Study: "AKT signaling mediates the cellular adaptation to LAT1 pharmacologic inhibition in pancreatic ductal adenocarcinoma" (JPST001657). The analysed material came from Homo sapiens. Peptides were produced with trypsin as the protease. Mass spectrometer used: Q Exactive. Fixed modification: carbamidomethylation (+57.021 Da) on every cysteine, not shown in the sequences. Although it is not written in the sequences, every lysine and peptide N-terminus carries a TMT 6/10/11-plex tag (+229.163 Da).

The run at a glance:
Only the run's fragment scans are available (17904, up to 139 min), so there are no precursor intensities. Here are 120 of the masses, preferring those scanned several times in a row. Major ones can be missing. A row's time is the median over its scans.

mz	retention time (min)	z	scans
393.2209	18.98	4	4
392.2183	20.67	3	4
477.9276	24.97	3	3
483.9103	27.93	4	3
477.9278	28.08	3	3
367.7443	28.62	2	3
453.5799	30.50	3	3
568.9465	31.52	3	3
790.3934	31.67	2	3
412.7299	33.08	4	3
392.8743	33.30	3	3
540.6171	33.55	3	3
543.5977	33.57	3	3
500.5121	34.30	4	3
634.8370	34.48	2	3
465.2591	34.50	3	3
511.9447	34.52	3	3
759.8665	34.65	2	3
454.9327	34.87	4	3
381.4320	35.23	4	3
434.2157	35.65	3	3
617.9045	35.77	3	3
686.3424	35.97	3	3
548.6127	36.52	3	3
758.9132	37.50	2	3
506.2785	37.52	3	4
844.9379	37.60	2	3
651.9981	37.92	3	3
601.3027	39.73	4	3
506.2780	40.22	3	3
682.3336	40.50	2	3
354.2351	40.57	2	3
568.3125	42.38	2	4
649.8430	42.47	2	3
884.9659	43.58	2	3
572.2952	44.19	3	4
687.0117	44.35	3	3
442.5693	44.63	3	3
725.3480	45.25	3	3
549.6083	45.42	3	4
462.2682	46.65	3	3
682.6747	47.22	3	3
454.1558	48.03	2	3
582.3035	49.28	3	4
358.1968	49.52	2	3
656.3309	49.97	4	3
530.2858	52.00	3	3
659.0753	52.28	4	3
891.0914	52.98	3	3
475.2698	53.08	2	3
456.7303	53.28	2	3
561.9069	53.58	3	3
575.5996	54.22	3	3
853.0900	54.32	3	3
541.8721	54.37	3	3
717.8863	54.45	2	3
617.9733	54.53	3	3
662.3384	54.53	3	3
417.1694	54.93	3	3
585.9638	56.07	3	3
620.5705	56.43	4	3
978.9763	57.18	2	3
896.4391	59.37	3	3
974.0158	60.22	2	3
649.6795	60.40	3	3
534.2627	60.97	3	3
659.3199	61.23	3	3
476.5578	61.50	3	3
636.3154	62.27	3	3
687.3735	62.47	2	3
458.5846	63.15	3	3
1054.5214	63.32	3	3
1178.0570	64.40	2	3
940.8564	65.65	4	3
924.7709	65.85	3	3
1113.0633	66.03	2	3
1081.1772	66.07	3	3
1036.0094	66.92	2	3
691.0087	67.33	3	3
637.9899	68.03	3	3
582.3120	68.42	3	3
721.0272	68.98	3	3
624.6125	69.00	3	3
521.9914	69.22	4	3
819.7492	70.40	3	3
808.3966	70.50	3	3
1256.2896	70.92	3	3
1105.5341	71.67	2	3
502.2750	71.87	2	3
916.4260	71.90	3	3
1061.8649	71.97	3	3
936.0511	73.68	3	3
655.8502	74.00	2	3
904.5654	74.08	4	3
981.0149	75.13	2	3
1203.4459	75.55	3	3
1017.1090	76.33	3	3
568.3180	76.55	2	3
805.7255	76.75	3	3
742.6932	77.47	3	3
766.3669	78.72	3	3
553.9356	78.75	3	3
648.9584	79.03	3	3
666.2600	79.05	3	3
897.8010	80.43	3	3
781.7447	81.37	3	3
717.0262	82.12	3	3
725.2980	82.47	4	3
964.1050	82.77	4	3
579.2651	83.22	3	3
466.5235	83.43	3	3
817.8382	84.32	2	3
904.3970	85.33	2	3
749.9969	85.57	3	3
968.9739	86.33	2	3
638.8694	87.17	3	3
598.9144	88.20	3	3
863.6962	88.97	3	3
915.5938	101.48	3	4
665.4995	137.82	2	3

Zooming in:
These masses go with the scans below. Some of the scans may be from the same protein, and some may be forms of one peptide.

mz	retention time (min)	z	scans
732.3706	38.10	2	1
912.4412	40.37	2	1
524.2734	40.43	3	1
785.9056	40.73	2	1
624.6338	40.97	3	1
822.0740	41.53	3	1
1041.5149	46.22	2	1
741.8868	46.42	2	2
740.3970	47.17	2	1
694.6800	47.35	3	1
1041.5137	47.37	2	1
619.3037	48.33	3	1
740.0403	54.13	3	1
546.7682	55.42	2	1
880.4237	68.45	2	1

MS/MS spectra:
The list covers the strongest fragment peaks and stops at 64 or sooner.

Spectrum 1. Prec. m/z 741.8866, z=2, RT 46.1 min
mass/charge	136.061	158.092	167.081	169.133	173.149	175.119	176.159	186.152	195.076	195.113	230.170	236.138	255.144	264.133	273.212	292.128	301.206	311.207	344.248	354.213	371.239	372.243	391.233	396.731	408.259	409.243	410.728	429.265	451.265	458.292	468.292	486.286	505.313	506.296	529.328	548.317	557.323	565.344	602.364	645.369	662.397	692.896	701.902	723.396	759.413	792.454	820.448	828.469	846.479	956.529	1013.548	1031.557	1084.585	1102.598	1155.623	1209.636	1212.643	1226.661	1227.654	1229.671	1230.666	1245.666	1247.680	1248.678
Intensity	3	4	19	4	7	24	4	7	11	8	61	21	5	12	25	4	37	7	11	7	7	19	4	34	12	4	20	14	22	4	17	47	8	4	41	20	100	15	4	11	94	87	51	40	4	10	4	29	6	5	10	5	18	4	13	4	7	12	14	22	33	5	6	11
Fragment assignments:
mz,ion
175.119,y1 +R
371.239,y3 +PV
468.292,y4 +P
565.344,y5 +P
662.397,y6 +P
301.206,b1 +A
372.243,b2 +A
429.265,b3 +G
486.286,b4 +G
557.323,b5 +A
158.092,y1-NH3
354.213,y3-NH3
451.265,y4-NH3
548.317,y5-NH3
645.369,y6-NH3
828.469,y8-H3PO4
956.529,y10-H3PO4
1013.548,y11-H3PO4
1084.585,y12-H3PO4
723.396,b7-H3PO4
820.448,b8-H3PO4
273.212,a1
344.248,a2
458.292,a4
529.328,a5
692.896,prec-H3PO4²⁺
195.113,internal PP
391.233,internal PPPV
230.170,cleaved tag
Sequences that fit:
  AAGGAPS[Phospho]PPPPVR (firm, 99%)
From: TBC1 domain family member 10B (TBC1D10B, Q4KMP7)

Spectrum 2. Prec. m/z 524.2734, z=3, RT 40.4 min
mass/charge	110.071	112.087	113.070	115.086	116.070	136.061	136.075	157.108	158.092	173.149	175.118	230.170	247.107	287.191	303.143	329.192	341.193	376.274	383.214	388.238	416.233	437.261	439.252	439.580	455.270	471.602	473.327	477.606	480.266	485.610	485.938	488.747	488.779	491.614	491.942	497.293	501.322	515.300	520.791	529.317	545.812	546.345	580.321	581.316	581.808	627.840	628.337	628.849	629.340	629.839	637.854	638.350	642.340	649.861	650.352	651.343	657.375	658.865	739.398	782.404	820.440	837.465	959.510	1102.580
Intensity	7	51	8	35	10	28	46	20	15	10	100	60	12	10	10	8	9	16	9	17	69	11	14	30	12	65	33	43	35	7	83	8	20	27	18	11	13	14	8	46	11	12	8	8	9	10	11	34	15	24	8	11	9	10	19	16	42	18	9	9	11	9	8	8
Fragment assignments:
mz,ion
175.118,y1 +R
287.191,b1 +G
416.233,b2 +E
529.317,b3 +L
657.375,b4 +Q
820.440,b5 +Y
157.108,y1-H2O
158.092,y1-NH3
497.293,y4-H3PO4
959.510,b6-NH3
649.861,b9-H3PO4²⁺
388.238,a2
501.322,a3
491.614,prec-H3PO4³⁺
112.087,imm. R-NH3
136.075,imm. Y
230.170,cleaved tag
Sequences that fit:
  GELQYRPS[Phospho]RR (firm, 99%)
From: TBC1 domain family member 10B (TBC1D10B, Q4KMP7)

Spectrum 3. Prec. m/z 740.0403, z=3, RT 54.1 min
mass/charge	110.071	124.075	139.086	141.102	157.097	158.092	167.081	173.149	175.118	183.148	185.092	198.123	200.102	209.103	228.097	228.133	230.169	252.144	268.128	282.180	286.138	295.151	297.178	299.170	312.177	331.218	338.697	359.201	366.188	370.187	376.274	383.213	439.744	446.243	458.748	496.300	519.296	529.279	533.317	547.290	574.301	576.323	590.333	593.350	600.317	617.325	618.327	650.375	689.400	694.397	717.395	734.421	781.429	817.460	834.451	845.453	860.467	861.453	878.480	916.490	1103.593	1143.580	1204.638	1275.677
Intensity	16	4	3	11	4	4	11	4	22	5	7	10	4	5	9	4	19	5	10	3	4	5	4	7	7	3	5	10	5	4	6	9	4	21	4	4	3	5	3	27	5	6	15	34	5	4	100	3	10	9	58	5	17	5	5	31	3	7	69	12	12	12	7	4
Fragment assignments:
mz,ion
175.118,y1 +R
312.177,y2 +H
383.213,y3 +A
496.300,y4 +I
593.350,y5 +P
297.178,y5²⁺
694.397,y6 +T
781.429,y7 +S
878.480,y8 +P
439.744,y8²⁺
331.218,b1 +T
446.243,b2 +D
547.290,b3 +T
618.327,b4 +A
717.395,b5 +V
845.453,b6 +Q
916.490,b7 +A
158.092,y1-NH3
295.151,y2-NH3
366.188,y3-NH3
576.323,y5-NH3
338.697,y6-H2O²⁺
860.467,y8-H2O
861.453,y8-NH3
1103.593,y11-H3PO4
1204.638,y12-H3PO4
1275.677,y13-H3PO4
529.279,b3-H2O
600.317,b4-H2O
1143.580,b10-H3PO4
519.296,a3
590.333,a4
689.400,a5
817.460,a6
157.097,internal PS-CO
167.081,internal PS-H2O
185.092,internal PS
200.102,internal QA
209.103,internal AH
228.133,internal VQ
268.128,internal PST-H2O
282.180,internal PIA
286.138,internal PST
299.170,internal AVQ
110.071,imm. H
230.169,cleaved tag
Sequences that fit:
  TDTAVQATGS[Phospho]VPSTPIAHR (good, 95%)
From: Nuclear distribution protein nudE homolog 1 (NDE1, Q9NXR1)

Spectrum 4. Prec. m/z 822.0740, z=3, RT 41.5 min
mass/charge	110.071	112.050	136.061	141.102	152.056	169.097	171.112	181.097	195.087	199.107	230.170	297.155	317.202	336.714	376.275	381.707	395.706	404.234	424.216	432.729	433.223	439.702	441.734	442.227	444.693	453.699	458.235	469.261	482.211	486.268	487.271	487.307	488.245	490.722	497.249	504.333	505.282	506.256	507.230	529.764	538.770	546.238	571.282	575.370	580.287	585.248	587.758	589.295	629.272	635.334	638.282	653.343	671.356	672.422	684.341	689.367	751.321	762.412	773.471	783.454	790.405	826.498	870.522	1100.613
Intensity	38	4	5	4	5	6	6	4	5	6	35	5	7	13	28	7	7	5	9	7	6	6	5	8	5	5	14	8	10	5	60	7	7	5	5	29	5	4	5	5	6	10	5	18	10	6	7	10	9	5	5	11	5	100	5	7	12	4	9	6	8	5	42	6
Fragment assignments:
mz,ion
376.275,y1 +K
504.333,y2 +Q
575.370,y3 +A
672.422,y4 +P
336.714,y4²⁺
773.471,y5 +T
870.522,y6 +P
1100.613,y8 +TE
317.202,b1 +S
404.234,b2 +S
585.248,b3 +T[Phospho]
453.699,b6²⁺ +PSH
482.211,b7²⁺ +G
546.238,b8²⁺ +Q
487.307,y2-NH3
487.271,b3-H3PO4
671.356,b5-H3PO4
751.321,b5-H2O
444.693,b6-H2O²⁺
433.223,b7-H3PO4²⁺
497.249,b8-H3PO4²⁺
587.758,b9-H2O²⁺
638.282,b10-H2O²⁺
684.341,b12-H3PO4²⁺
141.102,internal PA-CO
169.097,internal PA
171.112,internal PT-CO
181.097,internal PT-H2O
195.087,internal HG
199.107,internal PT
297.155,internal PAQ
507.230,internal PSHGQ
110.071,imm. H
230.170,cleaved tag
Sequences that fit:
  SST[Phospho]PSHGQTTATEPTPAQK (good, 90%)
  SSTPS[Phospho]HGQTTATEPTPAQK (speculative, 5%)
From: B-cell CLL/lymphoma 9 protein (BCL9, O00512)

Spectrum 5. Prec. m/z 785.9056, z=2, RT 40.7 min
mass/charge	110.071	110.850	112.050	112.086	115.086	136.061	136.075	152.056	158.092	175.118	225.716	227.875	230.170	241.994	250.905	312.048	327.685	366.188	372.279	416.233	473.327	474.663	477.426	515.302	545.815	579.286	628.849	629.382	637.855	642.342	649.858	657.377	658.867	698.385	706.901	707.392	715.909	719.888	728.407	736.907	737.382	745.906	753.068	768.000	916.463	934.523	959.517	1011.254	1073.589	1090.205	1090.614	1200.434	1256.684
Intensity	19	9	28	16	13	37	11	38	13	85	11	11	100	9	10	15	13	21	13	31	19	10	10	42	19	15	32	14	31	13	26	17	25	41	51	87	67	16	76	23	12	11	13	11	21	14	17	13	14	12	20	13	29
Same neutral mass as scan 2, in a different charge state and at about the same time. Recurring here: that scan's b2, b4 and y1.
Fragment assignments:
mz,ion
175.118,y1 +R
416.233,b2 +GE
657.377,b4 +LQ
1073.589,b7 +YRP
158.092,y1-NH3
959.517,b6-NH3
649.858,b9-H3PO4²⁺
629.382,a4
736.907,prec-H3PO4²⁺
112.086,imm. R-NH3
136.075,imm. Y
230.170,cleaved tag
Sequences that fit:
  GELQYRPS[Phospho]RR (fair, 70%)
  GELQY[Phospho]RPSRR (speculative, 20%)
From: TBC1 domain family member 10B (TBC1D10B, Q4KMP7)

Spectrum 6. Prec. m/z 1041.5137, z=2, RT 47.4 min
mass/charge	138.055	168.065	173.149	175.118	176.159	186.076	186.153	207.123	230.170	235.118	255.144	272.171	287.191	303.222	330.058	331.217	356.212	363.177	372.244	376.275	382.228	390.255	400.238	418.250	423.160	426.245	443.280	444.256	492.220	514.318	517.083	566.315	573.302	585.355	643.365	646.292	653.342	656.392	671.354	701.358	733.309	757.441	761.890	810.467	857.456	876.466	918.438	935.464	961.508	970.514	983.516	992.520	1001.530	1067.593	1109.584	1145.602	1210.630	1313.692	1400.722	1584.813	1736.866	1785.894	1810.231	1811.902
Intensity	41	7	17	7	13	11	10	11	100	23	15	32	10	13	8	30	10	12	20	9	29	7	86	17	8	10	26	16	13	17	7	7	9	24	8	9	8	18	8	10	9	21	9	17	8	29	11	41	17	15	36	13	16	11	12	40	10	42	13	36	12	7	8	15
Fragment assignments:
mz,ion
175.118,y1 +R
272.171,y2 +P
444.256,y4 +AT
573.302,y5 +E
701.358,y6 +Q
935.464,y8 +PH
1145.602,y10 +PL
1313.692,y12 +PA
1400.722,y13 +S
1584.813,y15 +PS
331.217,b1 +T
255.144,y2-NH3
426.245,y4-H2O
918.438,y8-NH3
400.238,b2-H3PO4
671.354,b5-H3PO4
303.222,a1
992.520,prec-H3PO4²⁺
363.177,internal PHQ
492.220,internal PHQE
230.170,cleaved tag
Sequences that fit:
  TS[Phospho]PSSPAPLPHQEATPR (fair, 80%)
  TSPS[Phospho]SPAPLPHQEATPR (speculative, 15%)
From: Anion exchange protein 2 (SLC4A2, P04920)

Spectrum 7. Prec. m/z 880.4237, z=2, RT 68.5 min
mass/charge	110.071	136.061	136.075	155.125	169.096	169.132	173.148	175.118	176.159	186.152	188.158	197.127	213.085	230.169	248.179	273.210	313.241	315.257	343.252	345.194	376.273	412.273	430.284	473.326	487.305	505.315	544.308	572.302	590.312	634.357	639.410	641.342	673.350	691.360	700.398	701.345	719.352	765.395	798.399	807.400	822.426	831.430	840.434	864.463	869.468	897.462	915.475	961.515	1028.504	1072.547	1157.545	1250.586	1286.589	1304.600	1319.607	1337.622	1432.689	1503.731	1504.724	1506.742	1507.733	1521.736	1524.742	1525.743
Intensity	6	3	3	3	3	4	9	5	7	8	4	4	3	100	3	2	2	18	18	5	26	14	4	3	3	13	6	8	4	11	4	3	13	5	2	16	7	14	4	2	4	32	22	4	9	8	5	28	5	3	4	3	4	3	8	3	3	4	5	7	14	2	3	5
Fragment assignments:
mz,ion
376.273,y1 +K
505.315,y2 +E
634.357,y3 +E
765.395,y4 +M
864.463,y5 +V
961.515,y6 +P
1250.586,y8 +CE
343.252,b1 +L
487.305,y2-H2O
1072.547,y7-H2O
1319.607,y9-H3PO4
412.273,b2-H3PO4
572.302,b3-H3PO4
701.345,b4-H3PO4
798.399,b5-H3PO4
897.462,b6-H3PO4
1028.504,b7-H3PO4
1157.545,b8-H3PO4
1286.589,b9-H3PO4
315.257,a1
831.430,prec-H3PO4²⁺
169.132,internal PV-CO
197.127,internal PV
230.169,cleaved tag
Sequences that fit:
  LS[Phospho]CEPVMEEK (firm, 99%)
From: Cdc42 effector protein 3 (CDC42EP3, Q9UKI2)

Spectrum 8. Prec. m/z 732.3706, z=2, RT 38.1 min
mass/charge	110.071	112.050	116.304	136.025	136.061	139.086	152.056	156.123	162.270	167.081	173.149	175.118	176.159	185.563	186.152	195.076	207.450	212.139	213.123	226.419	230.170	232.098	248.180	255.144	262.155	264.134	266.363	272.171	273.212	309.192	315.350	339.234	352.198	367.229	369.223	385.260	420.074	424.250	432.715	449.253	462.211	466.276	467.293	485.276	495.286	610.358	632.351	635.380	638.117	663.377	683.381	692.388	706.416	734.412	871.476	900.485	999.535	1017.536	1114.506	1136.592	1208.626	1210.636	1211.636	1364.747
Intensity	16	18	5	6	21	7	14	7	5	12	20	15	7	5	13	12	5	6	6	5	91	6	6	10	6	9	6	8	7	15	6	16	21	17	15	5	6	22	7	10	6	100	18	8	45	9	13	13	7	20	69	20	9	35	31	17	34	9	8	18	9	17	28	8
Fragment assignments:
mz,ion
175.118,y1 +R
272.171,y2 +P
369.223,y3 +P
466.276,y4 +P
367.229,b1 +H
424.250,b2 +G
495.286,b3 +A
663.377,b5 +PA
734.412,b6 +A
255.144,y2-NH3
352.198,y3-NH3
449.253,y4-NH3
632.351,y6-H3PO4
871.476,y9-H3PO4
999.535,y11-H3PO4
900.485,b8-H3PO4
339.234,a1
467.293,a3
635.380,a5
706.416,a6
683.381,prec-H3PO4²⁺
110.071,imm. H
230.170,cleaved tag
Sequences that fit:
  HGAPAAPS[Phospho]PPPR (firm, 99%)
From: TBC1 domain family member 10B (TBC1D10B, Q4KMP7)

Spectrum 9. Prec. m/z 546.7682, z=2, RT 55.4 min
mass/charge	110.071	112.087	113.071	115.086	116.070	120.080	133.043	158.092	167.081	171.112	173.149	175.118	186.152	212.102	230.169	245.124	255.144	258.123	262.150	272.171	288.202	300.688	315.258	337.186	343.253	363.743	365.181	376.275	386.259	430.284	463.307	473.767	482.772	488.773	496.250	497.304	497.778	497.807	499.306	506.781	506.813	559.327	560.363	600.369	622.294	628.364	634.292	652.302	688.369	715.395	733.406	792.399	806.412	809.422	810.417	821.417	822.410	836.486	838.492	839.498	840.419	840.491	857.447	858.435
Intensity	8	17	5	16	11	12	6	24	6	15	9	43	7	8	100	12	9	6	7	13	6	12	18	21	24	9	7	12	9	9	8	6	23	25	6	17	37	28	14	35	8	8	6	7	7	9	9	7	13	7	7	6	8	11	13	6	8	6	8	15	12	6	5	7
Fragment assignments:
mz,ion
175.118,y1 +R
262.150,y2 +S
496.250,y4 +FS
343.253,b1 +L
430.284,b2 +S
158.092,y1-NH3
245.124,y2-NH3
652.302,y6-H3PO4
499.306,b3-H3PO4
733.406,b5-H3PO4
315.258,a1
497.778,prec-H3PO4²⁺
112.087,imm. R-NH3
120.080,imm. F
230.169,cleaved tag
Sequences that fit:
  LSS[Phospho]FSSR (fair, 80%)
From: Arf-GAP with SH3 domain, ANK repeat and PH domain-containing protein 1 (ASAP1, Q9ULH1), if the peptide is right

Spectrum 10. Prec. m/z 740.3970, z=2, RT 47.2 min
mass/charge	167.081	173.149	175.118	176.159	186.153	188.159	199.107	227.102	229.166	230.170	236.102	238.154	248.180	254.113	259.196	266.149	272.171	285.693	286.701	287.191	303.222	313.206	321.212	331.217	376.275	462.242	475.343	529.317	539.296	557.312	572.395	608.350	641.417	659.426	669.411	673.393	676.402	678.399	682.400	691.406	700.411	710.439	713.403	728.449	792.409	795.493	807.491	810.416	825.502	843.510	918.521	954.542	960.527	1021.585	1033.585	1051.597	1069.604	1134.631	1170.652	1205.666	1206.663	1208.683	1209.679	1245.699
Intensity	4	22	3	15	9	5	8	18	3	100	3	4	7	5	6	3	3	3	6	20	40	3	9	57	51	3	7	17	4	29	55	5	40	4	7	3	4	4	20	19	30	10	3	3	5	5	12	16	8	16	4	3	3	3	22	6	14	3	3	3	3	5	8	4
Fragment assignments:
mz,ion
376.275,y1 +K
475.343,y2 +V
572.395,y3 +P
462.242,y6²⁺ +PSS[Phospho]
331.217,b1 +T
557.312,b3 +PE
641.417,y4-H3PO4
321.212,y4-H3PO4²⁺
728.449,y5-H3PO4
825.502,y6-H3PO4
954.542,y7-H3PO4
1051.597,y8-H3PO4
539.296,b3-H2O
810.416,b6-H3PO4
303.222,a1
529.317,a3
691.406,prec-H3PO4²⁺
199.107,internal PE-CO
227.102,internal PE
230.170,cleaved tag
Sequences that fit:
  TPEPSS[Phospho]PVK (good, 85%)
  TPEPS[Phospho]SPVK (speculative, 15%)
From: Myopalladin (MYPN, Q86TC9)

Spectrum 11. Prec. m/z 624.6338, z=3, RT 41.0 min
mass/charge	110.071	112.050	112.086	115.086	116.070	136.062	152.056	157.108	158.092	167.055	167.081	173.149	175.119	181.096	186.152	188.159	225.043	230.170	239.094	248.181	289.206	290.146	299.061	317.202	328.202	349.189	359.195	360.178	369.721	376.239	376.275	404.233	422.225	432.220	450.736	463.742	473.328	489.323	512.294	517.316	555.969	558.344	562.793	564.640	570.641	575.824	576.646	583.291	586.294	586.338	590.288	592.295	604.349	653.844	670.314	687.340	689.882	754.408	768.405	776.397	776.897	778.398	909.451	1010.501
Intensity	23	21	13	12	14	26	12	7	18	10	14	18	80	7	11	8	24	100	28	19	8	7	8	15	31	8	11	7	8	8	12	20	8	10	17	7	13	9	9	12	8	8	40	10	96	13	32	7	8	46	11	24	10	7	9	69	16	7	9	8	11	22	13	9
Fragment assignments:
mz,ion
175.119,y1 +R
432.220,y4 +GAE
590.288,y6 +GT
687.340,y7 +P
422.225,y8²⁺ +R
317.202,b1 +S
404.233,b2 +S
517.316,b3 +L
604.349,b4 +S
670.314,b10²⁺
157.108,y1-H2O
158.092,y1-NH3
586.338,b4-H2O
289.206,a1
376.239,a2
489.323,a3
112.086,imm. R-NH3
230.170,cleaved tag
Sequences that fit:
  SSLSPT[Phospho]M[Oxidation]RPGTGAER (tentative, 50%)
  SSLS[Phospho]PTM[Oxidation]RPGTGAER (tentative, 45%)
From: Isoform 2 of Pre-mRNA-processing factor 40 homolog A (PRPF40A, O75400-2) (or a close relative)

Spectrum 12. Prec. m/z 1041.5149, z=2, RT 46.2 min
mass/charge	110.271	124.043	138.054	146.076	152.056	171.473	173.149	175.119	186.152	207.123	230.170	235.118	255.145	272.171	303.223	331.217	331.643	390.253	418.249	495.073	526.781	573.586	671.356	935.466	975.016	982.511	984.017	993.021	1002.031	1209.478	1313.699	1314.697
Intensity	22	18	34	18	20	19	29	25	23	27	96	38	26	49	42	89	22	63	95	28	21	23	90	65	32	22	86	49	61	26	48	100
Fragment assignments:
mz,ion
175.119,y1 +R
272.171,y2 +P
935.466,y8
1313.699,y12
331.217,b1 +T
418.249,b2 +S
255.145,y2-NH3
671.356,b5-H3PO4
303.223,a1
390.253,a2
207.123,internal PH-CO
235.118,internal PH
230.170,cleaved tag
Sequences that fit:
  TSPSS[Phospho]PAPLPHQEATPR (fair, 80%)
  TSPS[Phospho]SPAPLPHQEATPR (speculative, 10%)
From: Anion exchange protein 2 (SLC4A2, P04920)

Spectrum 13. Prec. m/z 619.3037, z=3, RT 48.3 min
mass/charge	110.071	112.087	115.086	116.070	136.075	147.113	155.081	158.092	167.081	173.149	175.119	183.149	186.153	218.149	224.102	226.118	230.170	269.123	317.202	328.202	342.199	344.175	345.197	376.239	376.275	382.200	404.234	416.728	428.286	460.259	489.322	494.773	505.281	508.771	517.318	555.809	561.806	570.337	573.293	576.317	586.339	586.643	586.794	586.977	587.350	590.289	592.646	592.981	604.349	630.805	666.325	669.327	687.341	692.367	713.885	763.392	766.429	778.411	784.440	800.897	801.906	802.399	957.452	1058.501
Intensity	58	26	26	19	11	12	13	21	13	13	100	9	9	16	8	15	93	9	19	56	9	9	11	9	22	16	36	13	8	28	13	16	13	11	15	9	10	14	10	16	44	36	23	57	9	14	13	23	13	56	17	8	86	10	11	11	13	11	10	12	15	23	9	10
Fragment assignments:
mz,ion
175.119,y1 +R
590.289,y6
687.341,y7 +P
344.175,y7²⁺
586.794,y11²⁺
317.202,b1 +S
404.234,b2 +S
517.318,b3 +L
158.092,y1-NH3
669.327,y7-H2O
957.452,y9-NH3
1058.501,y10-NH3
586.339,b4-H3PO4
784.440,b6-H3PO4
692.367,b12-H3PO4²⁺
376.239,a2
489.322,a3
586.643,prec-H3PO4³⁺
112.087,imm. R-NH3
230.170,cleaved tag
586.977,prec-H3PO4³⁺ 13C
Sequences that fit:
  SSLS[Phospho]PTMRPGTGAER (firm, 98%)
From: Isoform 2 of Pre-mRNA-processing factor 40 homolog A (PRPF40A, O75400-2) (or a close relative)

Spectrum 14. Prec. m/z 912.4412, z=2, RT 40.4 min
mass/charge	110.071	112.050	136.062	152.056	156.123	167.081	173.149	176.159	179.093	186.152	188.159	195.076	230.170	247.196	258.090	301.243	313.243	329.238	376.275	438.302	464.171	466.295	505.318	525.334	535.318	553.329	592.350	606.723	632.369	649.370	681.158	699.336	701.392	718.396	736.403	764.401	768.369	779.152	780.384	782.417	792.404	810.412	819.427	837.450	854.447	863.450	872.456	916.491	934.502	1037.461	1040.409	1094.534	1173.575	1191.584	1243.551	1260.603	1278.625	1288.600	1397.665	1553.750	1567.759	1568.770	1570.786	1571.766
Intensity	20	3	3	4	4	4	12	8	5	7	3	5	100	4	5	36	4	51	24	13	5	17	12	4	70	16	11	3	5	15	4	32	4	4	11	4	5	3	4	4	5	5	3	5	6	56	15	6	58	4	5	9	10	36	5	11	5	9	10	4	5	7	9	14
Fragment assignments:
mz,ion
376.275,y1 +K
505.318,y2 +E
592.350,y3 +S
649.370,y4 +G
736.403,y5 +S
837.450,y6 +T
934.502,y7 +P
1094.534,y8 +C
1191.584,y9 +P
329.238,b1 +V
466.295,b2 +H
718.396,y5-H2O
916.491,y7-H2O
1173.575,y9-H2O
1260.603,y10-H3PO4
1397.665,y11-H3PO4
699.336,y11-H3PO4²⁺
535.318,b3-H3PO4
632.369,b4-H3PO4
792.404,b5-H3PO4
301.243,a1
438.302,a2
863.450,prec-H3PO4²⁺
258.090,internal PC
110.071,imm. H
230.170,cleaved tag
Sequences that fit:
  VHS[Phospho]PCPTSGSEK (firm, 99%)
From: RNA-binding region-containing protein 3 (RNPC3, Q96LT9)

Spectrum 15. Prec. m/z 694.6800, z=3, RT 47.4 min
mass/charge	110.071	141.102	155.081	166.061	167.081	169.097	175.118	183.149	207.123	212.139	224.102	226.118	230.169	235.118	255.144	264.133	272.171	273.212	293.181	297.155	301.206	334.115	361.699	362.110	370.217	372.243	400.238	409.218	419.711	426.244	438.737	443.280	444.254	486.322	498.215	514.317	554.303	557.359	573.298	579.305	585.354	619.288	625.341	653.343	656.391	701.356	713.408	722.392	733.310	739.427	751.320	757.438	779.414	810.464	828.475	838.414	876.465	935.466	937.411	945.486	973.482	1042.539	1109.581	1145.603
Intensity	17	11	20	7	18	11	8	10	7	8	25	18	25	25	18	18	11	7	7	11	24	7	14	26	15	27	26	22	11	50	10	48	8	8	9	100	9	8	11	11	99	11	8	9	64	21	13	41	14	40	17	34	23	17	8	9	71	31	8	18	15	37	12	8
Fragment assignments:
mz,ion
175.118,y1 +R
272.171,y2 +P
444.254,y4 +AT
573.298,y5 +E
701.356,y6 +Q
838.414,y7 +H
419.711,y7²⁺
935.466,y8 +P
1145.603,y10 +PL
498.215,b2 +TS[Phospho]
937.411,b7
255.144,y2-NH3
426.244,y4-H2O
400.238,b2-H3PO4
751.320,b5-H2O
110.071,imm. H
230.169,cleaved tag
Sequences that fit:
  TS[Phospho]PSSPAPLPHQEATPR (good, 90%)
  T[Phospho]SPSSPAPLPHQEATPR (speculative, 5%)
From: Anion exchange protein 2 (SLC4A2, P04920)

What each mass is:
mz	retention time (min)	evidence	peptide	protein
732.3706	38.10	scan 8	HGAPAAPS[Phospho]PPPR	TBC1D10B
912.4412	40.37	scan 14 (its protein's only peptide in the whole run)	VHS[Phospho]PCPTSGSEK	RNPC3 (rests on one peptide)
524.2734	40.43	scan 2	GELQYRPS[Phospho]RR	TBC1D10B
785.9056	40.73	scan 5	GELQYRPS[Phospho]RR (site uncertain)	TBC1D10B
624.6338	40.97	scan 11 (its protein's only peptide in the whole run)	SSLSPT[Phospho]M[Oxidation]RPGTGAER (site uncertain)	PRPF40A (or a close relative) (rests on one peptide)
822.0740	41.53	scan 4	SST[Phospho]PSHGQTTATEPTPAQK (site uncertain)	BCL9
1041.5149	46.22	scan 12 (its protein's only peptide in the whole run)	TSPSS[Phospho]PAPLPHQEATPR (site uncertain)	SLC4A2 (rests on one peptide)
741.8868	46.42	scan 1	AAGGAPS[Phospho]PPPPVR	TBC1D10B
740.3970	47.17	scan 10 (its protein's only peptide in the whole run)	TPEPSS[Phospho]PVK (site uncertain)	MYPN (rests on one peptide)
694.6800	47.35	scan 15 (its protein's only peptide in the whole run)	TS[Phospho]PSSPAPLPHQEATPR (site uncertain)	SLC4A2 (rests on one peptide)
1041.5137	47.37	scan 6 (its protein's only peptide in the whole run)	TS[Phospho]PSSPAPLPHQEATPR (site uncertain)	SLC4A2 (rests on one peptide)
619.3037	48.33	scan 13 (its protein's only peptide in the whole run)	SSLS[Phospho]PTMRPGTGAER	PRPF40A (or a close relative) (rests on one peptide)
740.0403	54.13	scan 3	TDTAVQATGS[Phospho]VPSTPIAHR	NDE1
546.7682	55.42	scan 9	LSS[Phospho]FSSR (uncertain)	ASAP1, if the peptide is right
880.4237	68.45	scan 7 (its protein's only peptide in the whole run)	LS[Phospho]CEPVMEEK	CDC42EP3 (rests on one peptide)

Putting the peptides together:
- Scans 1, 2, 5 and 8: 3 peptides of TBC1 domain family member 10B (TBC1D10B, Q4KMP7). These scans cover residues 15-26, 626-635 and 672-684 of its 808 residues.